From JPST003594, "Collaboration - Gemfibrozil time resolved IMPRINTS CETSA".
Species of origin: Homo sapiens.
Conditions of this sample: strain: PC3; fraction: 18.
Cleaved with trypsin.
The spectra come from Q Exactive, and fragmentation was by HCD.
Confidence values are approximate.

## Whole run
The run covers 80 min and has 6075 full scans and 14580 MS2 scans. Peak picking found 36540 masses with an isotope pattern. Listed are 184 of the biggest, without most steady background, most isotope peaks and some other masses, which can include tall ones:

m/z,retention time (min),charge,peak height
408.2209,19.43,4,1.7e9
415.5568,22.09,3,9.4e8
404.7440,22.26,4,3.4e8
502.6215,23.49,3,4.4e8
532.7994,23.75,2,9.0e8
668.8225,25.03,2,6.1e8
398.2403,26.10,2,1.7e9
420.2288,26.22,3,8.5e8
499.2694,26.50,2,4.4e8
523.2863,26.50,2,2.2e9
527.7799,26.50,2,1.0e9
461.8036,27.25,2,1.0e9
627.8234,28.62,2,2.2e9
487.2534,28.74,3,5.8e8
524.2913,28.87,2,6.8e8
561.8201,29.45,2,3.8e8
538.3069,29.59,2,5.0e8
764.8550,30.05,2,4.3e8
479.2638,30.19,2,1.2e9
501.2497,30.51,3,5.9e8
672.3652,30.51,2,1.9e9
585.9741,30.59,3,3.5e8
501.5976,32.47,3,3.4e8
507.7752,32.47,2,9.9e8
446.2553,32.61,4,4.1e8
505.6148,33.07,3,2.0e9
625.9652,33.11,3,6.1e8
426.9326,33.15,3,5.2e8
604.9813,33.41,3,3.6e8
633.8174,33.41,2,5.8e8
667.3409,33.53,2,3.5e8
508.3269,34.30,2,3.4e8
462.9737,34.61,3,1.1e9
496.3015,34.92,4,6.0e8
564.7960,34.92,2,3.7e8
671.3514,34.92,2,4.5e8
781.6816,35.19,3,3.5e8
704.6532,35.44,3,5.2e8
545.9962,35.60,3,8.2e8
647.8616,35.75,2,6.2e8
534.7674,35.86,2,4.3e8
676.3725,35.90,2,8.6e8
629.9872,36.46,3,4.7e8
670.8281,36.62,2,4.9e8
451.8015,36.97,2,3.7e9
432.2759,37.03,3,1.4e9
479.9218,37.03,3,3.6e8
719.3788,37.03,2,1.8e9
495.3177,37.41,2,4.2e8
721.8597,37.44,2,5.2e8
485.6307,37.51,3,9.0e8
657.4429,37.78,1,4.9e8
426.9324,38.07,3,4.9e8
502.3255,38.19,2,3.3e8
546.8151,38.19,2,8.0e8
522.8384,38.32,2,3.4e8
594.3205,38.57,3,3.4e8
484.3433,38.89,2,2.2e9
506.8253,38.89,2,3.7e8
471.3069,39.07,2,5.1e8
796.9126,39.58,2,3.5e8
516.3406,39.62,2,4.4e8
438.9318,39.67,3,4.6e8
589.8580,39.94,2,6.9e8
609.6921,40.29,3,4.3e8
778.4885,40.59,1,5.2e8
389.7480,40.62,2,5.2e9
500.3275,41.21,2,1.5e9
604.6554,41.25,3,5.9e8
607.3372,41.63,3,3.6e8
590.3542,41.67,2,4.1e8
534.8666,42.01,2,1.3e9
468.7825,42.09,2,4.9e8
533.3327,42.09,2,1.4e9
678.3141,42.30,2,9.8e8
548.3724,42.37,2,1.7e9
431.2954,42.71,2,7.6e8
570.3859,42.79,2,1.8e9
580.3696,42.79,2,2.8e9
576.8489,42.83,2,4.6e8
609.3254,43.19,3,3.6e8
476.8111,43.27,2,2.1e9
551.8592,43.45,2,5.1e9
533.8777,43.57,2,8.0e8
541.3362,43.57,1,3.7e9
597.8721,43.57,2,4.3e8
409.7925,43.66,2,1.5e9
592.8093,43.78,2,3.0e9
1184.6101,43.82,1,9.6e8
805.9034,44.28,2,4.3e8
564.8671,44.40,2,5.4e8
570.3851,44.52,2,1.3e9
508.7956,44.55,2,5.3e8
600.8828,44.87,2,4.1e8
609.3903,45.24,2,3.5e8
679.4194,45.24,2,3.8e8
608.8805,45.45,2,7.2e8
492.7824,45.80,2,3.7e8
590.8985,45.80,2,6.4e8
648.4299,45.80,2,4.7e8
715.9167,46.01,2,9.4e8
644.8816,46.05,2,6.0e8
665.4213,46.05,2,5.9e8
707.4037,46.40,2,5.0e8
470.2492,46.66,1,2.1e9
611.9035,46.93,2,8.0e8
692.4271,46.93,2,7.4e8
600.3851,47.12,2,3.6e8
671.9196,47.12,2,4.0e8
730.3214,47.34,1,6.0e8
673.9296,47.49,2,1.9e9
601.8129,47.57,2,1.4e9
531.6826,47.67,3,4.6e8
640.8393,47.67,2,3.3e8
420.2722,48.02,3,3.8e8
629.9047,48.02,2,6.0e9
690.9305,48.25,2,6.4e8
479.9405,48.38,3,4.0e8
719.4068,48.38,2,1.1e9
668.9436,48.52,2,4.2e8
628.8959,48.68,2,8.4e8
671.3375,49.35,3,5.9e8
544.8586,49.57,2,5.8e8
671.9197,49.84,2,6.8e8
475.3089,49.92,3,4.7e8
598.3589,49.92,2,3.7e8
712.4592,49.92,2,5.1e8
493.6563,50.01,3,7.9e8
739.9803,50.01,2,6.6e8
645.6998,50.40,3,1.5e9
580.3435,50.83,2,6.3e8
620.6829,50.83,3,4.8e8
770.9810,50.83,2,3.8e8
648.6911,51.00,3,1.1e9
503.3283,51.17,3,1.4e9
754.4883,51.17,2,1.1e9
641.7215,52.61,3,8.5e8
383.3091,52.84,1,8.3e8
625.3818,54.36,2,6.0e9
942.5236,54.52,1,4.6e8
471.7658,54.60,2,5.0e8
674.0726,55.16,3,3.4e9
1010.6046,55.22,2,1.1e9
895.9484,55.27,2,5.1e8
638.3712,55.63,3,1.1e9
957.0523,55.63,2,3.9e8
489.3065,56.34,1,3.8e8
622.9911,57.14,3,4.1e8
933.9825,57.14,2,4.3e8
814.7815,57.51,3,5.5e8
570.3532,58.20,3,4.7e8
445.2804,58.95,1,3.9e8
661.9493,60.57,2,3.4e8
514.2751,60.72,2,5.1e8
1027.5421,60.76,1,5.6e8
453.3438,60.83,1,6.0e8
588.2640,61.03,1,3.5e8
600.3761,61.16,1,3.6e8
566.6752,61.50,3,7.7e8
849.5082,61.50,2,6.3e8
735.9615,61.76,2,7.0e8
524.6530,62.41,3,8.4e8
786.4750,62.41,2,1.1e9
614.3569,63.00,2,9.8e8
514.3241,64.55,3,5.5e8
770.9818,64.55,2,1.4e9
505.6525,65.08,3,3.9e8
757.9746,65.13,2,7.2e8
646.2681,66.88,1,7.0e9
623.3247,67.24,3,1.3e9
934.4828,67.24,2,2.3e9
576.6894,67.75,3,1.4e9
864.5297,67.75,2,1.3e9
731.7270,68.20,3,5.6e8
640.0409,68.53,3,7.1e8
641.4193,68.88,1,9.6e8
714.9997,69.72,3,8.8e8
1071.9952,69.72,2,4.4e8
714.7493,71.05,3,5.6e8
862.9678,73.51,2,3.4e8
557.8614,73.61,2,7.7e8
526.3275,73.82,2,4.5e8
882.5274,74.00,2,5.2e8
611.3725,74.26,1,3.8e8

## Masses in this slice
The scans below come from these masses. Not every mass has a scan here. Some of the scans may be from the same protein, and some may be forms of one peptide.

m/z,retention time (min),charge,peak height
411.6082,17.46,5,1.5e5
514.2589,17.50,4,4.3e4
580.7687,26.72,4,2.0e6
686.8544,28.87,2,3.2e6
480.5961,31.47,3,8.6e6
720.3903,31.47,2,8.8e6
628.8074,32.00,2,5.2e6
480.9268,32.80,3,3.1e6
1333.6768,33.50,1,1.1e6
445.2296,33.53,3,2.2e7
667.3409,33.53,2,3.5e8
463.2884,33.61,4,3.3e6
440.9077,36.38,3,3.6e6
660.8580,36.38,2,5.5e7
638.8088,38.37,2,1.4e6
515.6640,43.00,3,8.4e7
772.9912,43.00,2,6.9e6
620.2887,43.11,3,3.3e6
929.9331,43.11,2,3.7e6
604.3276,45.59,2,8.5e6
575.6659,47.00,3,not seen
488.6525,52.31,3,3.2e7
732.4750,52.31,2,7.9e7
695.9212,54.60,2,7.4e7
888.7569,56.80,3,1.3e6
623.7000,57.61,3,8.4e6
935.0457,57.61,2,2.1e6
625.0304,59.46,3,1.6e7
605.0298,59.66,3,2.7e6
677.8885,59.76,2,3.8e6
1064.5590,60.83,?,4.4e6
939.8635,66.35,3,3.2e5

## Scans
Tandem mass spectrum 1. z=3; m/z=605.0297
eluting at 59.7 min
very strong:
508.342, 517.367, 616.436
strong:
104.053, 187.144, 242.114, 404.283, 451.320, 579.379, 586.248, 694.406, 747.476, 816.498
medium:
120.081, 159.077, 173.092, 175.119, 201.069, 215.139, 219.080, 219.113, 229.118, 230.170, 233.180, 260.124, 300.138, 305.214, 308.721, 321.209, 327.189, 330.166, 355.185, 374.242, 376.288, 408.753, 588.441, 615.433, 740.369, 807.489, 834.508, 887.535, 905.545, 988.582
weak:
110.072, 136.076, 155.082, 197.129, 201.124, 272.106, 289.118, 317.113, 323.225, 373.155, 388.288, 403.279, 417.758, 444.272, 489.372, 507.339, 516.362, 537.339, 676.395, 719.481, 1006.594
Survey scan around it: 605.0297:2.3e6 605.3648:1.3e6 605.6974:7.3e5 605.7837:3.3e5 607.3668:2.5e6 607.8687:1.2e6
Fragment matches: y1 +K(tmtpro) = 451.320, y2 +G = 508.342, y3 +A = 579.379, y4 +D = 694.406, y5 +L = 807.489, b1 +(tmtpro)-V = 404.283, b2 +I = 517.367, b3 +V = 616.436, b4 +M = 747.476, b5 +S = 834.508, b6 +A = 905.545, b7 +T = 1006.594, y4-H2O = 676.395, b5-H2O = 816.498, b6-H2O = 887.535, b7-H2O = 988.582, a1 = 376.288, a2 = 489.372, a3 = 588.441, a4 = 719.481, AT-H2O internal = 155.082, SA internal = 159.077, AT internal = 173.092, TL-CO internal = 187.144, TL-H2O internal = 197.129, MS-H2O internal = 201.069, LD-CO internal = 201.124, TL internal = 215.139, MS internal = 219.080, LD internal = 229.118, SAT-H2O internal = 242.114, SAT internal = 260.124, TLD internal = 330.166, imm. M = 104.053, tag ion = 305.214
Candidate: (tmtpro)-VIVMSATLDAGK(tmtpro)
Probability correct: 99%

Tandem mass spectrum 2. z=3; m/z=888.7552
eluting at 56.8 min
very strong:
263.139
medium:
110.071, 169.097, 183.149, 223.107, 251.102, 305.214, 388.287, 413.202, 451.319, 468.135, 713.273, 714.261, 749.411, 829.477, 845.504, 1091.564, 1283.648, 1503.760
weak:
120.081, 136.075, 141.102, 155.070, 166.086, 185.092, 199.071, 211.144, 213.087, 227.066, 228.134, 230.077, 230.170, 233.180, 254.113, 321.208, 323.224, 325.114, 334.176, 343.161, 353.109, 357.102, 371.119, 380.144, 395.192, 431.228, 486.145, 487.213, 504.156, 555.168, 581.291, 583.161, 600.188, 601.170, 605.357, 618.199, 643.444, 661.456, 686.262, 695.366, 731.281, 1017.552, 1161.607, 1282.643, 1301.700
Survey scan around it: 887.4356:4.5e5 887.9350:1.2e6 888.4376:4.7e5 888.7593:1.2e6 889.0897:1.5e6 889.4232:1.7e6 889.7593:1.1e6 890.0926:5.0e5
Fragment matches: no ion series assigned
Candidate: none found

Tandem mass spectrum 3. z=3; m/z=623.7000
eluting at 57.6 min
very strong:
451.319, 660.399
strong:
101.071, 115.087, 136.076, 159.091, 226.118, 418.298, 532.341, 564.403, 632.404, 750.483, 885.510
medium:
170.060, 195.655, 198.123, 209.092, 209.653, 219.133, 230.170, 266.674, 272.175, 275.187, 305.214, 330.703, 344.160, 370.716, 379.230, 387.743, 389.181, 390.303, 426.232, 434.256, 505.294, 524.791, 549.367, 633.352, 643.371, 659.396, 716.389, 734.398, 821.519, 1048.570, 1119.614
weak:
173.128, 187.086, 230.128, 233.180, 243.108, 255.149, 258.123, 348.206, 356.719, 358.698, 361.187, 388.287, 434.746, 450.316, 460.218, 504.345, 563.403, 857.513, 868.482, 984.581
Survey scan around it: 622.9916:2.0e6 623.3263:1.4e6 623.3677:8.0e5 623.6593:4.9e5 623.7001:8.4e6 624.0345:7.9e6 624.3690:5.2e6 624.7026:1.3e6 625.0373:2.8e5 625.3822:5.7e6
Fragment matches: y1 +K(tmtpro) = 451.319, y2 +L = 564.403, y3 +W = 750.483, y4 +A = 821.519, y5 +Y = 984.581, b1 +(tmtpro)-I = 418.298, b2 +N = 532.341, b3 +Q = 660.399, b5 +PQ = 885.510, b6 +Y = 1048.570, b7 +A = 1119.614, b3-NH3 = 643.371, b5-NH3 = 868.482, a1 = 390.303, a2 = 504.345, a3 = 632.404, a5 = 857.513, QP-CO internal = 198.123, QP internal = 226.118, AW-CO internal = 230.128, NQ internal = 243.108, AW internal = 258.123, PQY internal = 389.181, PQYA internal = 460.218, imm. Q = 101.071, imm. Y = 136.076, imm. W = 159.091, tag ion = 305.214
Candidate: (tmtpro)-INQPQYAWLK(tmtpro)
Probability correct: 99%

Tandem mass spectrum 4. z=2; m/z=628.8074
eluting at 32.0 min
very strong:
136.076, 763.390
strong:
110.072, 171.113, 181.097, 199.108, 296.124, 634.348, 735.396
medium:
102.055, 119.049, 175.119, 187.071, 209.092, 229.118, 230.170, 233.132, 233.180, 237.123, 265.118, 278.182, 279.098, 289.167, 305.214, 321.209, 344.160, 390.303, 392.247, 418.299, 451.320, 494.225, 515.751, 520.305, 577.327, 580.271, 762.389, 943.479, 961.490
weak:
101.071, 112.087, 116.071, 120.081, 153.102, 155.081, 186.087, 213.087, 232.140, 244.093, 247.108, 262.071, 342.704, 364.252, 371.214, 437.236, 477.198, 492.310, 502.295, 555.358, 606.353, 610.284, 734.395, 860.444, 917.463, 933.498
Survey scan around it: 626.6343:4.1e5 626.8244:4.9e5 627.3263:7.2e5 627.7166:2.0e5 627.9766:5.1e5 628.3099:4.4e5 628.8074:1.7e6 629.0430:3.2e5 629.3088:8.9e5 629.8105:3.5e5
Fragment matches: y2 +YN = 296.124, y4 +PT = 494.225, b1 +(tmtpro)-S = 392.247, b2 +Q = 520.305, b3 +G = 577.327, b4 +G = 634.348, b5 +E = 763.390, b6 +P = 860.444, b7 +T = 961.490, y2-NH3 = 279.098, y4-NH3 = 477.198, b2-H2O = 502.295, b7-H2O = 943.479, a1 = 364.252, a2 = 492.310, a4 = 606.353, a5 = 735.396, a7 = 933.498, PT-CO internal = 171.113, PT-H2O internal = 181.097, QG internal = 186.087, GE internal = 187.071, PT internal = 199.108, TY-CO internal = 237.123, GGE internal = 244.093, TY-H2O internal = 247.108, TY internal = 265.118, imm. Q = 101.071, imm. E = 102.055, imm. Y = 136.076, tag ion = 305.214
Candidate: (tmtpro)-SQGGEPTYN
Probability correct: 99%

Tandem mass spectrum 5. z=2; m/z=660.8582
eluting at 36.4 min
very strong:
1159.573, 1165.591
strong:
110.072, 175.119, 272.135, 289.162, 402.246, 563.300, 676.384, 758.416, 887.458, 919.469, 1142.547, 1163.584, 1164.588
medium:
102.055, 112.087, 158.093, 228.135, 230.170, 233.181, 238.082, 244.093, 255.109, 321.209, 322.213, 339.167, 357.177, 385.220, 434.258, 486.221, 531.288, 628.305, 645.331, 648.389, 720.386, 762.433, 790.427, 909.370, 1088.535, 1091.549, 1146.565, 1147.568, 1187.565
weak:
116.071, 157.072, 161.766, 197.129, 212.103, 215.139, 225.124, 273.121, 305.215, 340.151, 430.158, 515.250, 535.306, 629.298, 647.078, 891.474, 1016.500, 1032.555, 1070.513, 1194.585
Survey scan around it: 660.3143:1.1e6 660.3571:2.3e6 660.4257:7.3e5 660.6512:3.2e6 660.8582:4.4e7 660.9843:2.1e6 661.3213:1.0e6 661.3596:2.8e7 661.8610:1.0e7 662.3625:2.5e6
Fragment matches: y1 +R = 175.119, y2 +N = 289.162, y3 +L = 402.246, y4 +E = 531.288, y5 +N = 645.331, y6 +I = 758.416, y7 +E = 887.458, b1 +(tmtpro)-E = 434.258, b2 +E = 563.300, b3 +I = 676.384, b4 +N = 790.427, b5 +E = 919.469, b6 +L = 1032.555, y1-NH3 = 158.093, y2-NH3 = 272.135, y3-NH3 = 385.220, y5-NH3 = 628.305, a2 = 535.306, a3 = 648.389, a4 = 762.433, a5 = 891.474, EIN-H2O internal = 339.167, EIN internal = 357.177, EINE internal = 486.221, imm. E = 102.055, imm. R-NH3 = 112.087, tag ion = 305.215
Candidate: (tmtpro)-EEINELNR
Probability correct: 99%

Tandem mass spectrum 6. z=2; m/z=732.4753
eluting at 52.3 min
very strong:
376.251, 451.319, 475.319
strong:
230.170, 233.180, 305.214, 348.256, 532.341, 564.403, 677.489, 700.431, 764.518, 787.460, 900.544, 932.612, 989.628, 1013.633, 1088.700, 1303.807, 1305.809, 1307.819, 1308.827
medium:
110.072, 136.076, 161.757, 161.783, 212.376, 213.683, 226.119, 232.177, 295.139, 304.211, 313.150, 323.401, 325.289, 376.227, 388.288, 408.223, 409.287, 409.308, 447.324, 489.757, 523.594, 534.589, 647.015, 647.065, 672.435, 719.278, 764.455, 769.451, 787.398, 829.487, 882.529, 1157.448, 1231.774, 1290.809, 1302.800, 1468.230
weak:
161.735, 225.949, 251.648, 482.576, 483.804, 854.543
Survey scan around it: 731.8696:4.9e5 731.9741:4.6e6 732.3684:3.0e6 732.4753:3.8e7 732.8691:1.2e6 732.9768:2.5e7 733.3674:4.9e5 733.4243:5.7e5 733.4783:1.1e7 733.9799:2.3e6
Fragment matches: y1 +K(tmtpro) = 451.319, y2 +L = 564.403, y3 +I = 677.489, y4 +S = 764.518, y6 +PA = 932.612, y7 +G = 989.628, y8 +V = 1088.700, b1 +(tmtpro)-A = 376.251, b2 +V = 475.319, b3 +G = 532.341, b5 +PA = 700.431, b6 +S = 787.460, b7 +I = 900.544, b8 +L = 1013.633, b6-H2O = 769.451, b7-H2O = 882.529, a1 = 348.256, a2 = 447.324, a5 = 672.435, GPA internal = 226.119, GPAS internal = 313.150, tag ion = 305.214
Candidate: (tmtpro)-AVGPASILK(tmtpro)
Probability correct: 99%

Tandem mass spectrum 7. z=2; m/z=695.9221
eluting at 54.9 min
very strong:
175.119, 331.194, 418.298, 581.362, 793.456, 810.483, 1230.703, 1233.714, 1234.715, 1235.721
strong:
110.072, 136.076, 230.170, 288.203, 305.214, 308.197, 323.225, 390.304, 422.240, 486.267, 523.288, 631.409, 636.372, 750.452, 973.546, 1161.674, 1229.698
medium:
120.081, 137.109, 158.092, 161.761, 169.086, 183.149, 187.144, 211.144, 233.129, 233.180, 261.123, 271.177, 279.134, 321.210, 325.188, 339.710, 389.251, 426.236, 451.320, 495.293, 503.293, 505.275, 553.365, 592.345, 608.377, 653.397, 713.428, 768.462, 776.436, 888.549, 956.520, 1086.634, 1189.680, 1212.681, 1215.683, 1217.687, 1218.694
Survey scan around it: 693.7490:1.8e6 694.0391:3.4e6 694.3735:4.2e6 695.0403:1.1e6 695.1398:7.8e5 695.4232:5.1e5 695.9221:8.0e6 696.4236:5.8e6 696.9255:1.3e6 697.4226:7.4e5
Fragment matches: y1 +R = 175.119, y2 +I = 288.203, y3 +T = 389.251, y4 +N = 503.293, y6 +PL = 713.428, y7 +P = 810.483, y8 +Y = 973.546, b1 +(tmtpro)-L = 418.298, b2 +Y = 581.362, b5 +PPL = 888.549, y1-NH3 = 158.092, y2-NH3 = 271.177, y4-NH3 = 486.267, y7-NH3 = 793.456, y8-NH3 = 956.520, a1 = 390.304, a2 = 553.365, PPL internal = 308.197, PLN internal = 325.188, PPLN internal = 422.240, PLNT internal = 426.236, PPLNT internal = 523.288, PPLNTI internal = 636.372, imm. Y = 136.076, tag ion = 305.214
Candidate: (tmtpro)-LYPPLNTIR
Probability correct: 99%

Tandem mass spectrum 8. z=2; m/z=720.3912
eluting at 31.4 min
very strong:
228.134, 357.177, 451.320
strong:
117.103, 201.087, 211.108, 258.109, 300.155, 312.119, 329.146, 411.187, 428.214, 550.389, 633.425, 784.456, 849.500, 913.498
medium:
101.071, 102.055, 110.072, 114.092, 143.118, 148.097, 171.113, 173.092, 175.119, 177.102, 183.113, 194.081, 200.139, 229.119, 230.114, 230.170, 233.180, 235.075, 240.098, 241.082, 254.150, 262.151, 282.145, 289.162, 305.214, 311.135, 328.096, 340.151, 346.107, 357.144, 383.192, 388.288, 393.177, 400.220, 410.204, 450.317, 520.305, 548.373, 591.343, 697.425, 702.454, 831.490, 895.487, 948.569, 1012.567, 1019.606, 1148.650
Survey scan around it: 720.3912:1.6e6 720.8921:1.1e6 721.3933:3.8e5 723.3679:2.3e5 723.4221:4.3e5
Fragment matches: y1 +K(tmtpro) = 451.320, y2 +V = 550.389, y3 +M(ox) = 697.425, y4 +S = 784.456, y5 +E = 913.498, y6 +V = 1012.567, b2 +VQ = 228.134, b3 +E = 357.177, b4 +A = 428.214, y3-CH4SO = 633.425, y5-CH4SO = 849.500, y5-H2O = 895.487, y6-CH4SO = 948.569, y7-CH4SO = 1019.606, y8-CH4SO = 1148.650, b2-NH3 = 211.108, b3-NH3 = 340.151, b4-H2O = 410.204, b4-NH3 = 411.187, a2 = 200.139, a4 = 400.220, AV-CO internal = 143.118, AV internal = 171.113, EA-CO internal = 173.092, EA internal = 201.087, VE internal = 229.119, QE-CO internal = 230.114, SM(ox) internal = 235.075, QE-H2O internal = 240.098, QE internal = 258.109, EAV-H2O internal = 282.145, EAV internal = 300.155, QEA-H2O internal = 311.135, QEA internal = 329.146, imm. Q = 101.071, imm. E = 102.055, tag ion = 305.214
Candidate: VQEAVESM(ox)VK(tmtpro)
Probability correct: 99%

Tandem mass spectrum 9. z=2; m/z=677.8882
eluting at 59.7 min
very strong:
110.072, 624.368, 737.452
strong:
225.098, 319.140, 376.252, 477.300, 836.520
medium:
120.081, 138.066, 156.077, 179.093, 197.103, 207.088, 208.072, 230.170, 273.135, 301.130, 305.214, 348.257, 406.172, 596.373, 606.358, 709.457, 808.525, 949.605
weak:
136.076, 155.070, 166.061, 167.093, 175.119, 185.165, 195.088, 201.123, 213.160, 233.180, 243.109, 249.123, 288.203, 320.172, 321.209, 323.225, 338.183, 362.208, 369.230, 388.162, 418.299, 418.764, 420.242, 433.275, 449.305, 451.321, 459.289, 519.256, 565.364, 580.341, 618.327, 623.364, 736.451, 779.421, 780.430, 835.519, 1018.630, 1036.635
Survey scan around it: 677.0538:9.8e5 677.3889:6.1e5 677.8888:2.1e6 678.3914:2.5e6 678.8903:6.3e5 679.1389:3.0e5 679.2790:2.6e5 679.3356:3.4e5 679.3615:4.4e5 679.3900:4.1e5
Fragment matches: y2 +HY = 319.140, y3 +S = 406.172, y4 +I = 519.256, y5 +V = 618.327, b1 +(tmtpro)-A = 376.252, b2 +T = 477.300, b3 +F = 624.368, b4 +L = 737.452, b5 +V = 836.520, b6 +I = 949.605, b7 +S = 1036.635, y2-H2O = 301.130, y3-H2O = 388.162, b2-H2O = 459.289, b3-H2O = 606.358, b7-H2O = 1018.630, a1 = 348.257, a2 = 449.305, a3 = 596.373, a4 = 709.457, a5 = 808.525, LV-CO internal = 185.165, SH-CO internal = 197.103, IS internal = 201.123, SH-H2O internal = 207.088, LV internal = 213.160, SH internal = 225.098, TF internal = 249.123, ISH-H2O internal = 320.172, ISH internal = 338.183, TFL internal = 362.208, imm. H = 110.072, imm. F = 120.081, imm. Y = 136.076, tag ion = 305.214
Candidate: (tmtpro)-ATFLVISHY
Probability correct: 99%

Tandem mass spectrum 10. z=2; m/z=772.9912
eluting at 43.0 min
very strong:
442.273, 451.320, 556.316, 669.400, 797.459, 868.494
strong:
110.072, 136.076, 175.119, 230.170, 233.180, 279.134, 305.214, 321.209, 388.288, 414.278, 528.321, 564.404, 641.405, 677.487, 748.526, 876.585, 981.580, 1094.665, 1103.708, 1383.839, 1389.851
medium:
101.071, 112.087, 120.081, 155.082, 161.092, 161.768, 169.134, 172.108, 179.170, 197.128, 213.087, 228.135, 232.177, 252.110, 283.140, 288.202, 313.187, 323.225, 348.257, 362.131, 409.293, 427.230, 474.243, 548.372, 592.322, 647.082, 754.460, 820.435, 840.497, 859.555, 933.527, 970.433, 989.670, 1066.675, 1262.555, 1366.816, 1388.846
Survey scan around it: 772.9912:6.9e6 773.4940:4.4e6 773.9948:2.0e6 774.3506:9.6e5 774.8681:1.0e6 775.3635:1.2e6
Fragment matches: y1 +K(tmtpro) = 451.320, y2 +L = 564.404, y3 +L = 677.487, y4 +A = 748.526, y5 +Q = 876.585, y6 +I = 989.670, y7 +N = 1103.708, b1 +(tmtpro)-H = 442.273, b2 +N = 556.316, b3 +I = 669.400, b4 +Q = 797.459, b5 +A = 868.494, b6 +L = 981.580, b7 +L = 1094.665, y5-NH3 = 859.555, a1 = 414.278, a2 = 528.321, a3 = 641.405, a5 = 840.497, a7 = 1066.675, NI internal = 228.135, IQA internal = 313.187, NIQA internal = 427.230, imm. Q = 101.071, imm. H = 110.072, tag ion = 305.214
Candidate: (tmtpro)-HNIQALLK(tmtpro)
Probability correct: 99%

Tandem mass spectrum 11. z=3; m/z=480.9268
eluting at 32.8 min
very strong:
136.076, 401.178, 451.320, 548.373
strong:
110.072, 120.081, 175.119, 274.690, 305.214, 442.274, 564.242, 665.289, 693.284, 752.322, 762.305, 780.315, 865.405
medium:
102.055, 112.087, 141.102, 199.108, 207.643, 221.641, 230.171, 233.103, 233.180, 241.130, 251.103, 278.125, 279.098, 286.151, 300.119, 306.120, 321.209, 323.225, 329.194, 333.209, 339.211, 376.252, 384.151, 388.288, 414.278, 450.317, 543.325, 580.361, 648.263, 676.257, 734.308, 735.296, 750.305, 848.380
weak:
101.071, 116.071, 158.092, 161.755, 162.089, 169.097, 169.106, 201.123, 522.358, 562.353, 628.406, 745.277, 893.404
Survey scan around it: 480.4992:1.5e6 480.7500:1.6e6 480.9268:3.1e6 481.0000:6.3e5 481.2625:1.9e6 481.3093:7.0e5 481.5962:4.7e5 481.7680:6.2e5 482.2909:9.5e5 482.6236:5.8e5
Fragment matches: y1 +K(tmtpro) = 451.320, y2 +P = 548.373, y2++ = 274.690, b2 +RE = 286.151, b3 +D = 401.178, b4 +Y = 564.242, b5 +E = 693.284, b6 +S = 780.315, b7 +L = 893.404, b3-NH3 = 384.151, b5-NH3 = 676.257, b6-H2O = 762.305, a5 = 665.289, a6 = 752.322, a7 = 865.405, SL internal = 201.123, DY-CO internal = 251.103, DY internal = 279.098, imm. E = 102.055, imm. R-NH3 = 112.087, imm. Y = 136.076, tag ion = 305.214
Candidate: REDYESLPK(tmtpro)
Probability correct: 99%

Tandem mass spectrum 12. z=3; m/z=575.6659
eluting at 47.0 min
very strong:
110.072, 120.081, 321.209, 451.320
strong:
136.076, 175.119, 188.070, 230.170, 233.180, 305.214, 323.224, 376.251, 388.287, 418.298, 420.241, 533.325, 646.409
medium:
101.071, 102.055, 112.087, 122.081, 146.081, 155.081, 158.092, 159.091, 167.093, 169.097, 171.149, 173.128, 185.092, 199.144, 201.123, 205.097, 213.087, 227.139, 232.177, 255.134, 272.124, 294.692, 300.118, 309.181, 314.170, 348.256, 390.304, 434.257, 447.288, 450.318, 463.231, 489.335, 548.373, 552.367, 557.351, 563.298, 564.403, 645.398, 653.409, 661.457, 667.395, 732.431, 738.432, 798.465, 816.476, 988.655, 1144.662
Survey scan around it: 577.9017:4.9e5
Fragment matches: y1 +K(tmtpro) = 451.320, y2++ +H = 294.692, y3 +G = 645.398, y4 +S = 732.431, b1 +(tmtpro)-I = 418.298, b2 +D = 533.325, b3 +L = 646.409, b5-CH4SO = 816.476, a1 = 390.304, imm. H = 110.072, tag ion = 305.214
Candidate: (tmtpro)-IDLM(ox)SISGHK(tmtpro)
Probability correct: 99%

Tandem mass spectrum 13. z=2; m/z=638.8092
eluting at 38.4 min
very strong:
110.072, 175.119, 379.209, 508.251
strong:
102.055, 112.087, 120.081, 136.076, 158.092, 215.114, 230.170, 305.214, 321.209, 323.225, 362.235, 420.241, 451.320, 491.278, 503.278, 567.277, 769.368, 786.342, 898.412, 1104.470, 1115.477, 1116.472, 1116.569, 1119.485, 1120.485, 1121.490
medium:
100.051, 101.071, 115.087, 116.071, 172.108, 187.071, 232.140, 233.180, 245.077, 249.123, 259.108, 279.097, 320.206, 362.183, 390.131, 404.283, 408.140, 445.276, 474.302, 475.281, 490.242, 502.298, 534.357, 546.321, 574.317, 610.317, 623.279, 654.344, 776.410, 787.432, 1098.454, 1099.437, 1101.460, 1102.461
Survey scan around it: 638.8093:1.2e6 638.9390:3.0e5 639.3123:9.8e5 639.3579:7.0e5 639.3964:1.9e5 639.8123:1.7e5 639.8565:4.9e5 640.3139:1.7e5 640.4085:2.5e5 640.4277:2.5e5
Fragment matches: y1 +R = 175.119, y2 +G = 232.140, y3 +F = 379.209, y4 +E = 508.251, y5 +D = 623.279, y6 +Y = 786.342, b1 +(tmtpro)-G = 362.235, b2 +E = 491.278, b3 +Y = 654.344, b4 +D = 769.368, b5 +E = 898.412, y1-NH3 = 158.092, y2-NH3 = 215.114, y3-NH3 = 362.183, y4-H2O = 490.242, DE internal = 245.077, YD internal = 279.097, EYD-H2O internal = 390.131, EYD internal = 408.140, imm. E = 102.055, imm. R-NH3 = 112.087, imm. F = 120.081, imm. Y = 136.076, tag ion = 305.214
Candidate: (tmtpro)-GEYDEFGR
Probability correct: 99%

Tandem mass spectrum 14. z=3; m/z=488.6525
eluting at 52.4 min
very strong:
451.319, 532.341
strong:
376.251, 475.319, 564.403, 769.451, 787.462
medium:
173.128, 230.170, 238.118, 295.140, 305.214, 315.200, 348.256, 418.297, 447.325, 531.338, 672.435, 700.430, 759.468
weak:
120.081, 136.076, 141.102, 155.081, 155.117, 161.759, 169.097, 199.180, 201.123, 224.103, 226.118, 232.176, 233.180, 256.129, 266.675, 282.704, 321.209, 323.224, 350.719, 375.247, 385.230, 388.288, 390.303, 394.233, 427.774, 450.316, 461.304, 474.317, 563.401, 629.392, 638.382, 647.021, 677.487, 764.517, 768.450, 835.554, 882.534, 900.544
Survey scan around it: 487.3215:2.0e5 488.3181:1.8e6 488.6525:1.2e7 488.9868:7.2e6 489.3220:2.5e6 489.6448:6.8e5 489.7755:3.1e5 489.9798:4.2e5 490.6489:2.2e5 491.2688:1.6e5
Same neutral mass as scan 6, in a different charge state and at about the same time. The peaks in common include scan 6's b3, b5, b6, b7, y1, y2, y3 and y4.
Fragment matches: y1 +K(tmtpro) = 451.319, y2 +L = 564.403, y2++ = 282.704, y3 +I = 677.487, y4 +S = 764.517, y5 +A = 835.554, b1 +(tmtpro)-A = 376.251, b2 +V = 475.319, b3 +G = 532.341, b4 +P = 629.392, b5 +A = 700.430, b6 +S = 787.462, b7 +I = 900.544, b6-H2O = 769.451, b7-H2O = 882.534, a1 = 348.256, a2 = 447.325, a5 = 672.435, a6 = 759.468, PA-CO internal = 141.102, GP internal = 155.081, PA internal = 169.097, SI-CO internal = 173.128, SI internal = 201.123, GPA internal = 226.118, PAS-H2O internal = 238.118, PAS internal = 256.129, tag ion = 305.214
Candidate: (tmtpro)-AVGPASILK(tmtpro)
Probability correct: 99%

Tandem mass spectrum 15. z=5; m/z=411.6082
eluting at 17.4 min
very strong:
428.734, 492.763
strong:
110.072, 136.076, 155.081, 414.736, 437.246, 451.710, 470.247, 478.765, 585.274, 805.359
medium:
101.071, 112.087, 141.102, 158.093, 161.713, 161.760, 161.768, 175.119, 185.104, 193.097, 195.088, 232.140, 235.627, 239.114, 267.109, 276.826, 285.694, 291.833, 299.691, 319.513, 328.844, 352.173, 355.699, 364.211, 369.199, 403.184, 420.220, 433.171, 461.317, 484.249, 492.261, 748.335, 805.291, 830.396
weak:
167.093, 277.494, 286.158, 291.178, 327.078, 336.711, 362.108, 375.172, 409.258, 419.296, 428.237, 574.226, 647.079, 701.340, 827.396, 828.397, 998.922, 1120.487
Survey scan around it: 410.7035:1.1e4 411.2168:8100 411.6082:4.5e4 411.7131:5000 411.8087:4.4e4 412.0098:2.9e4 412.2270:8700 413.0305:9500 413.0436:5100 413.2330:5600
Fragment matches: y1 +R = 175.119, y2 +G = 232.140, y3 +H = 369.199, y3++ = 185.104, y4 +T = 470.247, y4++ = 235.627, y5 +D = 585.274, y6 +Y = 748.335, y7 +G = 805.359, y7++ = 403.184, y8++ +P = 451.710, b1 +(tmtpro)-R = 461.317, b2++ +H = 299.691, b3++ +E = 364.211, b4++ +E = 428.734, b4+++ = 286.158, b5++ +Q = 492.763, b5+++ = 328.844, y1-NH3 = 158.093, y3-NH3 = 352.173, b2-NH3++ = 291.178, b3-NH3++ = 355.699, b4-NH3++ = 420.220, b5-NH3++ = 484.249, PG internal = 155.081, HG-CO internal = 167.093, HG internal = 195.088, TH internal = 239.114, HE internal = 267.109, PGYD internal = 433.171, imm. Q = 101.071, imm. H = 110.072, imm. R-NH3 = 112.087, imm. Y = 136.076
Candidate: (tmtpro)-RHEEQPAPGYDTHGR
Probability correct: 99%

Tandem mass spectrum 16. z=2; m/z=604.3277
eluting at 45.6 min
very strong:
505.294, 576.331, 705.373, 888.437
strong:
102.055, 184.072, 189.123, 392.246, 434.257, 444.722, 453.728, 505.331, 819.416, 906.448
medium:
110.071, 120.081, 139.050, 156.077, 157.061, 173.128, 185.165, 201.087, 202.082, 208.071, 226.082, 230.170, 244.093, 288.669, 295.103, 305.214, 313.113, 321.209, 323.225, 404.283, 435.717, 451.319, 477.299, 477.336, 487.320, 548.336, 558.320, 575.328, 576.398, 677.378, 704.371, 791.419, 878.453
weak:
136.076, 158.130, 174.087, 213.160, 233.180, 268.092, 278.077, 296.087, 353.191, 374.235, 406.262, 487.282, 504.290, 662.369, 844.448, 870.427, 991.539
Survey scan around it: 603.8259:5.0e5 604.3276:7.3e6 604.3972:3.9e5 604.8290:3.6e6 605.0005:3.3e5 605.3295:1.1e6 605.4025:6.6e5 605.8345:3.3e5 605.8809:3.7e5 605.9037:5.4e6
Fragment matches: y2 +VA = 189.123, b1 +(tmtpro)-E = 434.257, b2 +A = 505.294, b3 +A = 576.331, b4 +E = 705.373, b5 +N = 819.416, b6 +S = 906.448, b2-H2O = 487.282, b3-H2O = 558.320, b6-H2O = 888.437, a1 = 406.262, a2 = 477.299, a3 = 548.336, a4 = 677.378, a5 = 791.419, a6 = 878.453, NS-CO internal = 174.087, NS-H2O internal = 184.072, LV-CO internal = 185.165, AE internal = 201.087, NS internal = 202.082, LV internal = 213.160, EN-H2O internal = 226.082, EN internal = 244.093, imm. E = 102.055, tag ion = 305.214
Candidate: (tmtpro)-EAAENSLVA
Probability correct: 99%

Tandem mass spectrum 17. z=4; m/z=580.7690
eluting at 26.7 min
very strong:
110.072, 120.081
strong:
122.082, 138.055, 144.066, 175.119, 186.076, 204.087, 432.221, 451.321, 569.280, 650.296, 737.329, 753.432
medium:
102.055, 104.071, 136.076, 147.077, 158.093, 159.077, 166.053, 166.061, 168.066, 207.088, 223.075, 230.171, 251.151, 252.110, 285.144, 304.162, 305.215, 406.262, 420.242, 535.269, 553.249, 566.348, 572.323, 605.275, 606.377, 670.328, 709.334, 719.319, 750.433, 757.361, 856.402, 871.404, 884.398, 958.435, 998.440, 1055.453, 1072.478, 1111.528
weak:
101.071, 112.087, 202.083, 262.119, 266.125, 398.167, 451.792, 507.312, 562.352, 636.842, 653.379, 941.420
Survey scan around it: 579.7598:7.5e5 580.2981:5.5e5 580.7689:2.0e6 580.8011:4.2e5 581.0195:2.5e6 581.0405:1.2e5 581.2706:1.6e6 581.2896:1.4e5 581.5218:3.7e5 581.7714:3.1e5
Fragment matches: y1 +R = 175.119, y2 +E = 304.162, y3 +Q = 432.221, y4 +H = 569.280, y4++ = 285.144, y5 +T = 670.328, y6 +S = 757.361, y7 +N = 871.404, y8 +S = 958.435, y9 +N = 1072.478, y10++ +H = 605.275, b1 +(tmtpro)-D = 420.242, b2 +D = 535.269, b3 +D = 650.296, b4 +S = 737.329, b5 +F = 884.398, b6 +N = 998.440, b7 +L = 1111.528, y1-NH3 = 158.093, y9-NH3 = 1055.453, b4-H2O = 719.319, a4 = 709.334, a5 = 856.402, NS internal = 202.083, LH internal = 251.151, HN internal = 252.110, FN internal = 262.119, HQ internal = 266.125, imm. Q = 101.071, imm. E = 102.055, imm. H = 110.072, imm. R-NH3 = 112.087, imm. F = 120.081, tag ion = 305.215
Candidate: (tmtpro)-DDDSFNLHNSNSTHQER
Probability correct: 99%

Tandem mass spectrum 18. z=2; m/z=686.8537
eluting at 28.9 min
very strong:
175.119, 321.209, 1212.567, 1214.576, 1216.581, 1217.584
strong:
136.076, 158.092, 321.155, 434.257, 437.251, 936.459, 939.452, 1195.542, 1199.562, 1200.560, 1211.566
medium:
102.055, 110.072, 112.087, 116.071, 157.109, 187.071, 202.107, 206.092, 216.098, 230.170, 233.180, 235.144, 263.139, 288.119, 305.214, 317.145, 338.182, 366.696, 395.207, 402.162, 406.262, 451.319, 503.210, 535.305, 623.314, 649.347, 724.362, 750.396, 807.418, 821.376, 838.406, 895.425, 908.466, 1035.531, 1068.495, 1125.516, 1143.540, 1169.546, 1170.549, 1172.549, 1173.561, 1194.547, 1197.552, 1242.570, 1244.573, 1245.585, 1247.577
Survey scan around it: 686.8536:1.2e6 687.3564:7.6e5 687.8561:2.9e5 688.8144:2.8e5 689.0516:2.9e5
Fragment matches: y1 +R = 175.119, y2 +Y = 338.182, y3 +V = 437.251, y5 +GE = 623.314, y6 +T = 724.362, y7 +N = 838.406, y8 +T = 939.452, b1 +(tmtpro)-E = 434.257, b2 +T = 535.305, b3 +N = 649.347, b4 +T = 750.396, b5 +G = 807.418, b6 +E = 936.459, b7 +V = 1035.531, y1-H2O = 157.109, y1-NH3 = 158.092, y2-NH3 = 321.155, y7-NH3 = 821.376, a1 = 406.262, a6 = 908.466, TGE internal = 288.119, TNT internal = 317.145, NTGE internal = 402.162, imm. E = 102.055, imm. R-NH3 = 112.087, imm. Y = 136.076, tag ion = 305.214
Candidate: (tmtpro)-ETNTGEVYR
Probability correct: 99%

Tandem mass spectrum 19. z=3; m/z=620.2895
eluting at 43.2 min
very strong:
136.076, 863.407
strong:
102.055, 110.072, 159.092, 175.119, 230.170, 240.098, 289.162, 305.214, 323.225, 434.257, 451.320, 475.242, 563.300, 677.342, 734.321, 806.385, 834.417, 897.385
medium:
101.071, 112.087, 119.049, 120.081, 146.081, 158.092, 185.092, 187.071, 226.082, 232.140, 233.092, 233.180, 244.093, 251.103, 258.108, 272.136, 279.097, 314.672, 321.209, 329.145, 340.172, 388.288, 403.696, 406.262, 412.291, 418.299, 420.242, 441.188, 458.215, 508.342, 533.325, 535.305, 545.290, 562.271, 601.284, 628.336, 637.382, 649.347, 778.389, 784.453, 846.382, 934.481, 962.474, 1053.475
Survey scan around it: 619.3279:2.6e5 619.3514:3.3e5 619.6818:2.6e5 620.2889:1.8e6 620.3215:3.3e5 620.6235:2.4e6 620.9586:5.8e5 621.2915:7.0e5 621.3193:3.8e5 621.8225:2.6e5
Fragment matches: y1 +R = 175.119, y2 +G = 232.140, y3 +G = 289.162, y4 +W = 475.242, y5 +S = 562.271, y7 +N(deam)G = 734.321, y8 +Y = 897.385, y10 +GV = 1053.475, b1 +(tmtpro)-E = 434.257, b2 +E = 563.300, b3 +N = 677.342, b4 +E = 806.385, b5 +G = 863.407, b6 +V = 962.474, y1-NH3 = 158.092, y3-NH3 = 272.136, y4-NH3 = 458.215, y6-H2O = 601.284, b2-H2O = 545.290, b5-NH3 = 846.382, a1 = 406.262, a2 = 535.305, a3 = 649.347, a4 = 778.389, a6 = 934.481, EG internal = 187.071, EN-H2O internal = 226.082, EN internal = 244.093, YN(deam)-CO internal = 251.103, YN(deam) internal = 279.097, imm. E = 102.055, imm. R-NH3 = 112.087, imm. Y = 136.076, imm. W = 159.092, tag ion = 305.214
Candidate: (tmtpro)-EENEGVYN(deam)GSWGGR
Probability correct: 99%

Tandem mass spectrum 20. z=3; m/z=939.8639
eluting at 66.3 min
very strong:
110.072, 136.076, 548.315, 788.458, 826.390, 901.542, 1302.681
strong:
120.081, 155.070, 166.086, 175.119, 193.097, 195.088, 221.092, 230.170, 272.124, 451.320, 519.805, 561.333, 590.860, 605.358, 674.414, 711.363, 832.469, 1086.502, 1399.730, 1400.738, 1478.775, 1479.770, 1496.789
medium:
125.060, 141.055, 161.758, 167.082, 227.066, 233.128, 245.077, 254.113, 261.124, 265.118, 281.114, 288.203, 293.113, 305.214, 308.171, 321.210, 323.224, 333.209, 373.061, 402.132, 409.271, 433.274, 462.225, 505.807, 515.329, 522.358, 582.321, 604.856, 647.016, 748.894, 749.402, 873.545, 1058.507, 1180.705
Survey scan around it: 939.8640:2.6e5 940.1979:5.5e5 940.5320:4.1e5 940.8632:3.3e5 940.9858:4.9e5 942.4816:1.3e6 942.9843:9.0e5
Fragment matches: y1 +R = 175.119, y2 +L = 288.203, y4 +QV = 515.329, y11 = 1302.681, y12 +P = 1399.730, y13 +P = 1496.789, y13++ = 748.894, b1 +(tmtpro)-Q = 433.274, b2 +Q = 561.333, b3 +L = 674.414, b4 +N = 788.458, b5 +I = 901.542, b6++ +H = 519.805, b7++ +G = 548.315, b8++ +L = 604.856, y13-H2O = 1478.775, y13-NH3 = 1479.770, a5 = 873.545, PS(-h2o) internal = 167.082, HG internal = 195.088, IHG internal = 308.171, imm. H = 110.072, imm. F = 120.081, tag ion = 305.214, b8++ 13C = 605.358, y13++ 13C = 749.402, y12 13C = 1400.738
Candidate: (tmtpro)-QQLNIHGLLPPS(-h2o)FNSQEIQVLR
Probability correct: 45%
Not ruled out: (tmtpro)-QQLNIHGLLPPSFNS(-h2o)QEIQVLR (confidence 35%)

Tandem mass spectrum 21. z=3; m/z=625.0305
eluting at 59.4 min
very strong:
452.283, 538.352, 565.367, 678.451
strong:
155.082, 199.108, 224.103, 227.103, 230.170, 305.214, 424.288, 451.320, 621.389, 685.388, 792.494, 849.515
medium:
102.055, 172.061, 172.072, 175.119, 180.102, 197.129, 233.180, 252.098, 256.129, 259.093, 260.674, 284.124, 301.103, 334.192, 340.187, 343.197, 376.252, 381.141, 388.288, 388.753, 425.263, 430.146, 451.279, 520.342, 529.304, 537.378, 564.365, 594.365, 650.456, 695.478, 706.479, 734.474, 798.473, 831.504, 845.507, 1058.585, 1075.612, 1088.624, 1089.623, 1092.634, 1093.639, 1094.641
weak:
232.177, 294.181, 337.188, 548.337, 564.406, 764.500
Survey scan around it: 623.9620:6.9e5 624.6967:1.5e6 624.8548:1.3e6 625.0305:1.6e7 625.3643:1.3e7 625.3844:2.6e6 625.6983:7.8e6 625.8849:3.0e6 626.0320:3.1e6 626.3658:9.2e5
Fragment matches: no ion series assigned
Candidate: no peptide assigned

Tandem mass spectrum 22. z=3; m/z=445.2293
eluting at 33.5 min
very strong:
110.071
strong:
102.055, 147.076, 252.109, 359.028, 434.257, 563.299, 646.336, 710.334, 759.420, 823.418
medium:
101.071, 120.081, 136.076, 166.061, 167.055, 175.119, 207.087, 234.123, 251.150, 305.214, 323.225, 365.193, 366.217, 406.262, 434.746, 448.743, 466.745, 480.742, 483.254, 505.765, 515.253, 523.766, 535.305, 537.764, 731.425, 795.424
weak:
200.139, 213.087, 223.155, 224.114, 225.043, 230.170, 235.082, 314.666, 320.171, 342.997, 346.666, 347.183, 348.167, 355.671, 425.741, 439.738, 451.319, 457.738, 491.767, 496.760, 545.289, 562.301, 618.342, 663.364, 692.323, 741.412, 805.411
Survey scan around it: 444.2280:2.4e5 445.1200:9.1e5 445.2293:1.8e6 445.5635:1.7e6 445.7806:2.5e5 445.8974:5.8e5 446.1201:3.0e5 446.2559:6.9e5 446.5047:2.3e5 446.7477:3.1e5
Fragment matches: y1 +Q = 147.076, b1 +(tmtpro)-E = 434.257, b2 +E = 563.299, b3 +M(ox) = 710.334, b4 +I = 823.418, b5++ +H = 480.742, b6++ +N = 537.764, b2-H2O = 545.289, b3-CH4SO = 646.336, b3-H2O = 692.323, b4-CH4SO = 759.420, b4-H2O = 805.411, a1 = 406.262, a2 = 535.305, a4 = 795.424, IH-CO internal = 223.155, HN-CO internal = 224.114, IH internal = 251.150, HN internal = 252.109, IHN internal = 365.193, imm. Q = 101.071, imm. E = 102.055, imm. H = 110.071, tag ion = 305.214
Candidate: (tmtpro)-EEM(ox)IHNLQ
Probability correct: 99%

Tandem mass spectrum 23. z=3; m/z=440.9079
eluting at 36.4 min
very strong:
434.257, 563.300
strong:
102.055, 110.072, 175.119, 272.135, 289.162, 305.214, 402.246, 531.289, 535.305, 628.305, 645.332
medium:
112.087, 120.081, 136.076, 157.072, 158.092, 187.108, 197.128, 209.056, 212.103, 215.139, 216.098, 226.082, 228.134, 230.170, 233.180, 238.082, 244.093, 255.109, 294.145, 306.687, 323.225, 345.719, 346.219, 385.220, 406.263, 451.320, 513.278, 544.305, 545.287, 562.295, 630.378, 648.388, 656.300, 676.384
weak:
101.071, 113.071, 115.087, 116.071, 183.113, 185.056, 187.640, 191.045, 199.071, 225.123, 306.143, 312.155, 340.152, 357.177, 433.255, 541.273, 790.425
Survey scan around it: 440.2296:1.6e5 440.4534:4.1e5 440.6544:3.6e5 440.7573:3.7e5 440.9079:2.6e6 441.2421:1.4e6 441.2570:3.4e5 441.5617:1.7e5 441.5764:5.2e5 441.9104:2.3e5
Same neutral mass as scan 5, in a different charge state and at about the same time. The peaks in common include scan 5's b2, b3, b4, y1, y2, y3, y4 and y5.
Fragment matches: y1 +R = 175.119, y2 +N = 289.162, y3 +L = 402.246, y4 +E = 531.289, y5 +N = 645.332, b1 +(tmtpro)-E = 434.257, b2 +E = 563.300, b3 +I = 676.384, b4 +N = 790.425, y1-NH3 = 158.092, y2-NH3 = 272.135, y3-NH3 = 385.220, y4-H2O = 513.278, y5-NH3 = 628.305, b2-H2O = 545.287, a1 = 406.263, a2 = 535.305, a3 = 648.388, NE-CO internal = 216.098, NE-H2O internal = 226.082, IN internal = 228.134, NE internal = 244.093, EIN internal = 357.177, imm. E = 102.055, imm. R-NH3 = 112.087, tag ion = 305.214
Candidate: (tmtpro)-EEINELNR
Probability correct: 99%

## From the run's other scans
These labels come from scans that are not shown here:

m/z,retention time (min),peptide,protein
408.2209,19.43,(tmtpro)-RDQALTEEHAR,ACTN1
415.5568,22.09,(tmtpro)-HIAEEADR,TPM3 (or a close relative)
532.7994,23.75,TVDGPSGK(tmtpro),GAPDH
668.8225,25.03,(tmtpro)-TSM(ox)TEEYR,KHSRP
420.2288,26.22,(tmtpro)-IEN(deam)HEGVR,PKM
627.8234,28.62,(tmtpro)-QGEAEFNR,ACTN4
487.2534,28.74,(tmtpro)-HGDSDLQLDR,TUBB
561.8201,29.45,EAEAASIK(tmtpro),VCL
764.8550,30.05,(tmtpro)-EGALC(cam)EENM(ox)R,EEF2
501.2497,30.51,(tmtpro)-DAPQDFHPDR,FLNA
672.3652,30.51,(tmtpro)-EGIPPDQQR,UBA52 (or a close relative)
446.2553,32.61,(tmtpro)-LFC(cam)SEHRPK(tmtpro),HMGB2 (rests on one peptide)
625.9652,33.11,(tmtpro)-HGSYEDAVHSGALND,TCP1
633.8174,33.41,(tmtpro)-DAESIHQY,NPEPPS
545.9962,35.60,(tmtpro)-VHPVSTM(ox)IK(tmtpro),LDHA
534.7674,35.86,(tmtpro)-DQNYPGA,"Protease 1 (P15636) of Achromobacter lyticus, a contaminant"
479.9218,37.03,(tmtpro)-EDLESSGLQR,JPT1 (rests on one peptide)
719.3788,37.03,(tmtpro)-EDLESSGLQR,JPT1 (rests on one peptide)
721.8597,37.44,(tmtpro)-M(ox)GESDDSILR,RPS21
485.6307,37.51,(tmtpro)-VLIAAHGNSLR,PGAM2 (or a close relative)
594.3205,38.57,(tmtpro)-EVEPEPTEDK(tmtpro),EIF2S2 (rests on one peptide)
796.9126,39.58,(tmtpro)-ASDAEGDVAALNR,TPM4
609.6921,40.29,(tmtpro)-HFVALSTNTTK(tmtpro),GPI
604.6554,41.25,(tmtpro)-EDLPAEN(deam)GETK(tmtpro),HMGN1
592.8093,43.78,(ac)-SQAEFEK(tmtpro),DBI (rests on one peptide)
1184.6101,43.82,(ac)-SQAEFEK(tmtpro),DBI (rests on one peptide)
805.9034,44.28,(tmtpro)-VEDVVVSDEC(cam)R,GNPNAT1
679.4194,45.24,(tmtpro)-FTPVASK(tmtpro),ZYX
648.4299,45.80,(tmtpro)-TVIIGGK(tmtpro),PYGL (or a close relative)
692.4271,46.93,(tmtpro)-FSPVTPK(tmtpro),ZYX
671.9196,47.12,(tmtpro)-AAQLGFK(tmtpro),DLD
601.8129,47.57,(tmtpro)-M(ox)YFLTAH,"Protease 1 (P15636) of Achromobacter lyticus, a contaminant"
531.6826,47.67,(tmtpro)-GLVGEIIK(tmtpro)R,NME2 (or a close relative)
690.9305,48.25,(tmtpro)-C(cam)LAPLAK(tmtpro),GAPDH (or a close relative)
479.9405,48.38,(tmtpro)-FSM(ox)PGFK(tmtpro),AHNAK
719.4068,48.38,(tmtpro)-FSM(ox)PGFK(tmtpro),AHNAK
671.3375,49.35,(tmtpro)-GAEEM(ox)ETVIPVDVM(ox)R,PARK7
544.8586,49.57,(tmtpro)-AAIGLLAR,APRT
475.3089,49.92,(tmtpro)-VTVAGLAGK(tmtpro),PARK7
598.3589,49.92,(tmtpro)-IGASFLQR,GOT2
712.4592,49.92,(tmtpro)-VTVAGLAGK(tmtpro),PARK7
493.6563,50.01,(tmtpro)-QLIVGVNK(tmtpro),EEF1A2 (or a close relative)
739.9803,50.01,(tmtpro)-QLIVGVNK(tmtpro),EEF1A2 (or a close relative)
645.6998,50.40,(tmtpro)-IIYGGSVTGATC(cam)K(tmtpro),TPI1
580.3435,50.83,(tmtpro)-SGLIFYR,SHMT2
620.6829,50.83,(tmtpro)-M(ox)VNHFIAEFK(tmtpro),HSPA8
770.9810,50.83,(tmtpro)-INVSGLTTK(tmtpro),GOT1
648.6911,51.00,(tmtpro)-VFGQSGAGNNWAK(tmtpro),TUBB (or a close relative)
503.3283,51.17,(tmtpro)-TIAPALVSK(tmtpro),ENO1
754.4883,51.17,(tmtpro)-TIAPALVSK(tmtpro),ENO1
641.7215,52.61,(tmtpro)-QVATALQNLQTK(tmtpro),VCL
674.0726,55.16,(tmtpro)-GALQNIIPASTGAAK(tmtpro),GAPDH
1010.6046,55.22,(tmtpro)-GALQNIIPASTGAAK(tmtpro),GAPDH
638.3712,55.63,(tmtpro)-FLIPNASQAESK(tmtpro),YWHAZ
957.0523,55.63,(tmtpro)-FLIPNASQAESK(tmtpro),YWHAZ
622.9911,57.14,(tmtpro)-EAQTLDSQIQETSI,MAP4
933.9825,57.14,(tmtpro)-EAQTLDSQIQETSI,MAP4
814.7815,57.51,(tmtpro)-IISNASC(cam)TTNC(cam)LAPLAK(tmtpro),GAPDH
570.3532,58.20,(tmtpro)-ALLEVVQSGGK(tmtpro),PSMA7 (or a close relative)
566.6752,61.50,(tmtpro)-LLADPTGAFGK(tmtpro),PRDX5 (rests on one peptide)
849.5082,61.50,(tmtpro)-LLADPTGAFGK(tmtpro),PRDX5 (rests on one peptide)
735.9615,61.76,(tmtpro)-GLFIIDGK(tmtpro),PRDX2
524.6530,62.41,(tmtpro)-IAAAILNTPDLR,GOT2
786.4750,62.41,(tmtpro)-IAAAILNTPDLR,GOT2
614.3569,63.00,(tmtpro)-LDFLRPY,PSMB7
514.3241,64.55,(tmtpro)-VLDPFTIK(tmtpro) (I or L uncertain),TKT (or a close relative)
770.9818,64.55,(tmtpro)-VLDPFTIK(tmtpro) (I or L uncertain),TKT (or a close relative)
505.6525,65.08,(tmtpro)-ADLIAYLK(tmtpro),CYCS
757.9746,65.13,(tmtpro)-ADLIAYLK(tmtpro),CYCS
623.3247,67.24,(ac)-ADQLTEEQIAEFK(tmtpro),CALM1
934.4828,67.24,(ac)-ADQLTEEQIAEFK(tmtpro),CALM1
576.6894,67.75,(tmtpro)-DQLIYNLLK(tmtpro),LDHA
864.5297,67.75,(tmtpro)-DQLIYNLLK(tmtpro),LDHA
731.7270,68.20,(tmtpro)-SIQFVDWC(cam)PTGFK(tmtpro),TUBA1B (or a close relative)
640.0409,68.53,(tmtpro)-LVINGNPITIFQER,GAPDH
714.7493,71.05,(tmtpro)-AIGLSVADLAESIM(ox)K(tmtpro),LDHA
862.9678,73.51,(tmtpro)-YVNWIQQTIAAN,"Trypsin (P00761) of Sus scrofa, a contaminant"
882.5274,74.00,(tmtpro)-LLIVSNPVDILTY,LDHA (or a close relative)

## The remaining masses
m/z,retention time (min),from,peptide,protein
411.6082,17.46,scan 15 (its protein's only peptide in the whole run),(tmtpro)-RHEEQPAPGYDTHGR,TJP1 (rests on one peptide)
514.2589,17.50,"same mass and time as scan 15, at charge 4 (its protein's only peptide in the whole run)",(tmtpro)-RHEEQPAPGYDTHGR,TJP1 (rests on one peptide)
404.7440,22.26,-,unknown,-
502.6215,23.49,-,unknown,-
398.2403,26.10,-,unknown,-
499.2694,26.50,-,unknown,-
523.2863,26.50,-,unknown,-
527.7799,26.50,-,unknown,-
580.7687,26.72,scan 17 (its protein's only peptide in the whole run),(tmtpro)-DDDSFNLHNSNSTHQER,GPBP1 (rests on one peptide)
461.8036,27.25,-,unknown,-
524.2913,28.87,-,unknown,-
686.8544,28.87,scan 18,(tmtpro)-ETNTGEVYR,SNRPD3
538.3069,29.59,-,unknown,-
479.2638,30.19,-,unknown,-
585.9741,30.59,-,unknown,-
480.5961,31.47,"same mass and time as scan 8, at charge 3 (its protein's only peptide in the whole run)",VQEAVESM(ox)VK(tmtpro),FAM136A (rests on one peptide)
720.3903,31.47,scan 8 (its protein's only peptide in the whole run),VQEAVESM(ox)VK(tmtpro),FAM136A (rests on one peptide)
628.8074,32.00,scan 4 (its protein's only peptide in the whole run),(tmtpro)-SQGGEPTYN,PFN2 (rests on one peptide)
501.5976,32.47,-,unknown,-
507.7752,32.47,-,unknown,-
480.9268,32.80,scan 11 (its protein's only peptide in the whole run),REDYESLPK(tmtpro),SAMHD1 (rests on one peptide)
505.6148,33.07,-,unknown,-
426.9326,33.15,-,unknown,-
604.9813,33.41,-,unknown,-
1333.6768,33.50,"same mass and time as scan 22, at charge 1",(tmtpro)-EEM(ox)IHNLQ,PSMD12
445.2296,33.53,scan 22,(tmtpro)-EEM(ox)IHNLQ,PSMD12
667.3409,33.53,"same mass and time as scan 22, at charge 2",(tmtpro)-EEM(ox)IHNLQ,PSMD12
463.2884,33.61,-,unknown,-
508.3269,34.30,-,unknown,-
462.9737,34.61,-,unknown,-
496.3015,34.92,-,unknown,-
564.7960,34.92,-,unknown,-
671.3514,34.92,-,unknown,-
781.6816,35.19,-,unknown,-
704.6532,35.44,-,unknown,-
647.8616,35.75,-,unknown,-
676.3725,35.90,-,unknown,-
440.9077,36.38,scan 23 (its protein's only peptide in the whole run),(tmtpro)-EEINELNR,"KRT83 (or a close relative), a contaminant (rests on one peptide)"
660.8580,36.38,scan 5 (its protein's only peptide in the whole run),(tmtpro)-EEINELNR,"KRT83 (or a close relative), a contaminant (rests on one peptide)"
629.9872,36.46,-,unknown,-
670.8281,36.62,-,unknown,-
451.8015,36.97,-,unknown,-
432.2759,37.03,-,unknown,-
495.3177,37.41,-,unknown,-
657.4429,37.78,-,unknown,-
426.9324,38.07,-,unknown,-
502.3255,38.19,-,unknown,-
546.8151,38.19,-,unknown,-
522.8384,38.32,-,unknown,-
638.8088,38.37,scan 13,(tmtpro)-GEYDEFGR,ZRANB2
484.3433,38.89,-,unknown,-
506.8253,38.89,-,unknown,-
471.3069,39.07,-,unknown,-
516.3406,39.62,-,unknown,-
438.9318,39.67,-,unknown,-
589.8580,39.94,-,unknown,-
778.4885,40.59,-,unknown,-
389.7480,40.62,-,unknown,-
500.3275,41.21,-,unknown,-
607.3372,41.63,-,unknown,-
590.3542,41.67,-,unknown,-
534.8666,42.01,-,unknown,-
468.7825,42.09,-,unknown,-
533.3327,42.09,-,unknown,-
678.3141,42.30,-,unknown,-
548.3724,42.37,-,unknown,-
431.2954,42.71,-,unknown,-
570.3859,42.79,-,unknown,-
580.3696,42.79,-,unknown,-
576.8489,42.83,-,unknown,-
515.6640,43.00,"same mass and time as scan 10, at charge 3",(tmtpro)-HNIQALLK(tmtpro),PRKAR1A
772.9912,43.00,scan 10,(tmtpro)-HNIQALLK(tmtpro),PRKAR1A
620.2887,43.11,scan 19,(tmtpro)-EENEGVYN(deam)GSWGGR,ALDH7A1
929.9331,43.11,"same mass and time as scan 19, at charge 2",(tmtpro)-EENEGVYN(deam)GSWGGR,ALDH7A1
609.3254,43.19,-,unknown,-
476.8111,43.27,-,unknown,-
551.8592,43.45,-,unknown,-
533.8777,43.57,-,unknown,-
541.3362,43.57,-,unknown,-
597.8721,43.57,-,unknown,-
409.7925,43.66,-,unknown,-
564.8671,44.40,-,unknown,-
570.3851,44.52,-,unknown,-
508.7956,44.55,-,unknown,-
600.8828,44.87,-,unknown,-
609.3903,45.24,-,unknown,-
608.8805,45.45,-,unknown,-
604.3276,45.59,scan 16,(tmtpro)-EAAENSLVA,YWHAE
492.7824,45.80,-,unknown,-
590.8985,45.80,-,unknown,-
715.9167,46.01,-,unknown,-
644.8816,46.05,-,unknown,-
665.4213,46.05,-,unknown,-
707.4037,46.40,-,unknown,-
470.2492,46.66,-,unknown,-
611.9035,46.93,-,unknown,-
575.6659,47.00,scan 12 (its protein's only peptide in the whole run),(tmtpro)-IDLM(ox)SISGHK(tmtpro),NFS1 (rests on one peptide)
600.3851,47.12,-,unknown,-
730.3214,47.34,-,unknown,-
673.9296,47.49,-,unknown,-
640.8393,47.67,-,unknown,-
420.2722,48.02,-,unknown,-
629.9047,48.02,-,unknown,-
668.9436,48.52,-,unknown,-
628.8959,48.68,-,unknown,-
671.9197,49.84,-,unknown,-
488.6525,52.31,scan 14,(tmtpro)-AVGPASILK(tmtpro),ZRANB2
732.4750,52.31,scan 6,(tmtpro)-AVGPASILK(tmtpro),ZRANB2
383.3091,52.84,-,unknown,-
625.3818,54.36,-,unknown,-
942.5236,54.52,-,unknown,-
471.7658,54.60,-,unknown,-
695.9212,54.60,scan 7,(tmtpro)-LYPPLNTIR,ME1
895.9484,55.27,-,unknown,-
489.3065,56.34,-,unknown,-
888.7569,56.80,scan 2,unknown,-
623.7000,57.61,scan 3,(tmtpro)-INQPQYAWLK(tmtpro),ALDH7A1
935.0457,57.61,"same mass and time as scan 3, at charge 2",(tmtpro)-INQPQYAWLK(tmtpro),ALDH7A1
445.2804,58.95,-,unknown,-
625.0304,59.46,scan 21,unknown,-
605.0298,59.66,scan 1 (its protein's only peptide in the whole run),(tmtpro)-VIVMSATLDAGK(tmtpro),DHX15 (rests on one peptide)
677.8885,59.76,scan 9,(tmtpro)-ATFLVISHY,RRAGA (or a close relative)
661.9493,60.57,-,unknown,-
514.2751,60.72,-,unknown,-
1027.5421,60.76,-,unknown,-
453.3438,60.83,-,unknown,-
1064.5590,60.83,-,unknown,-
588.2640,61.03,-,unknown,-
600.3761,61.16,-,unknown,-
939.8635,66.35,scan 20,(tmtpro)-QQLNIHGLLPPS(-h2o)FNSQEIQVLR (only a guess),"ME1, if the peptide is right"
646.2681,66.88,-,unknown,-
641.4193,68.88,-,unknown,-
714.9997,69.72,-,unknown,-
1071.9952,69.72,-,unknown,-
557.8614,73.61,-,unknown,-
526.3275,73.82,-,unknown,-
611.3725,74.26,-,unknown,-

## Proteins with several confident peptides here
- Scans 3 and 19: 2 peptides of Alpha-aminoadipic semialdehyde dehydrogenase (ALDH7A1, P49419). These scans cover residues 34-43 and 49-62 of its 539 residues.
- Scans 6, 13 and 14: 2 peptides of Zinc finger Ran-binding domain-containing protein 2 (ZRANB2, O95218). These scans cover residues 122-129 and 138-146 of its 330 residues.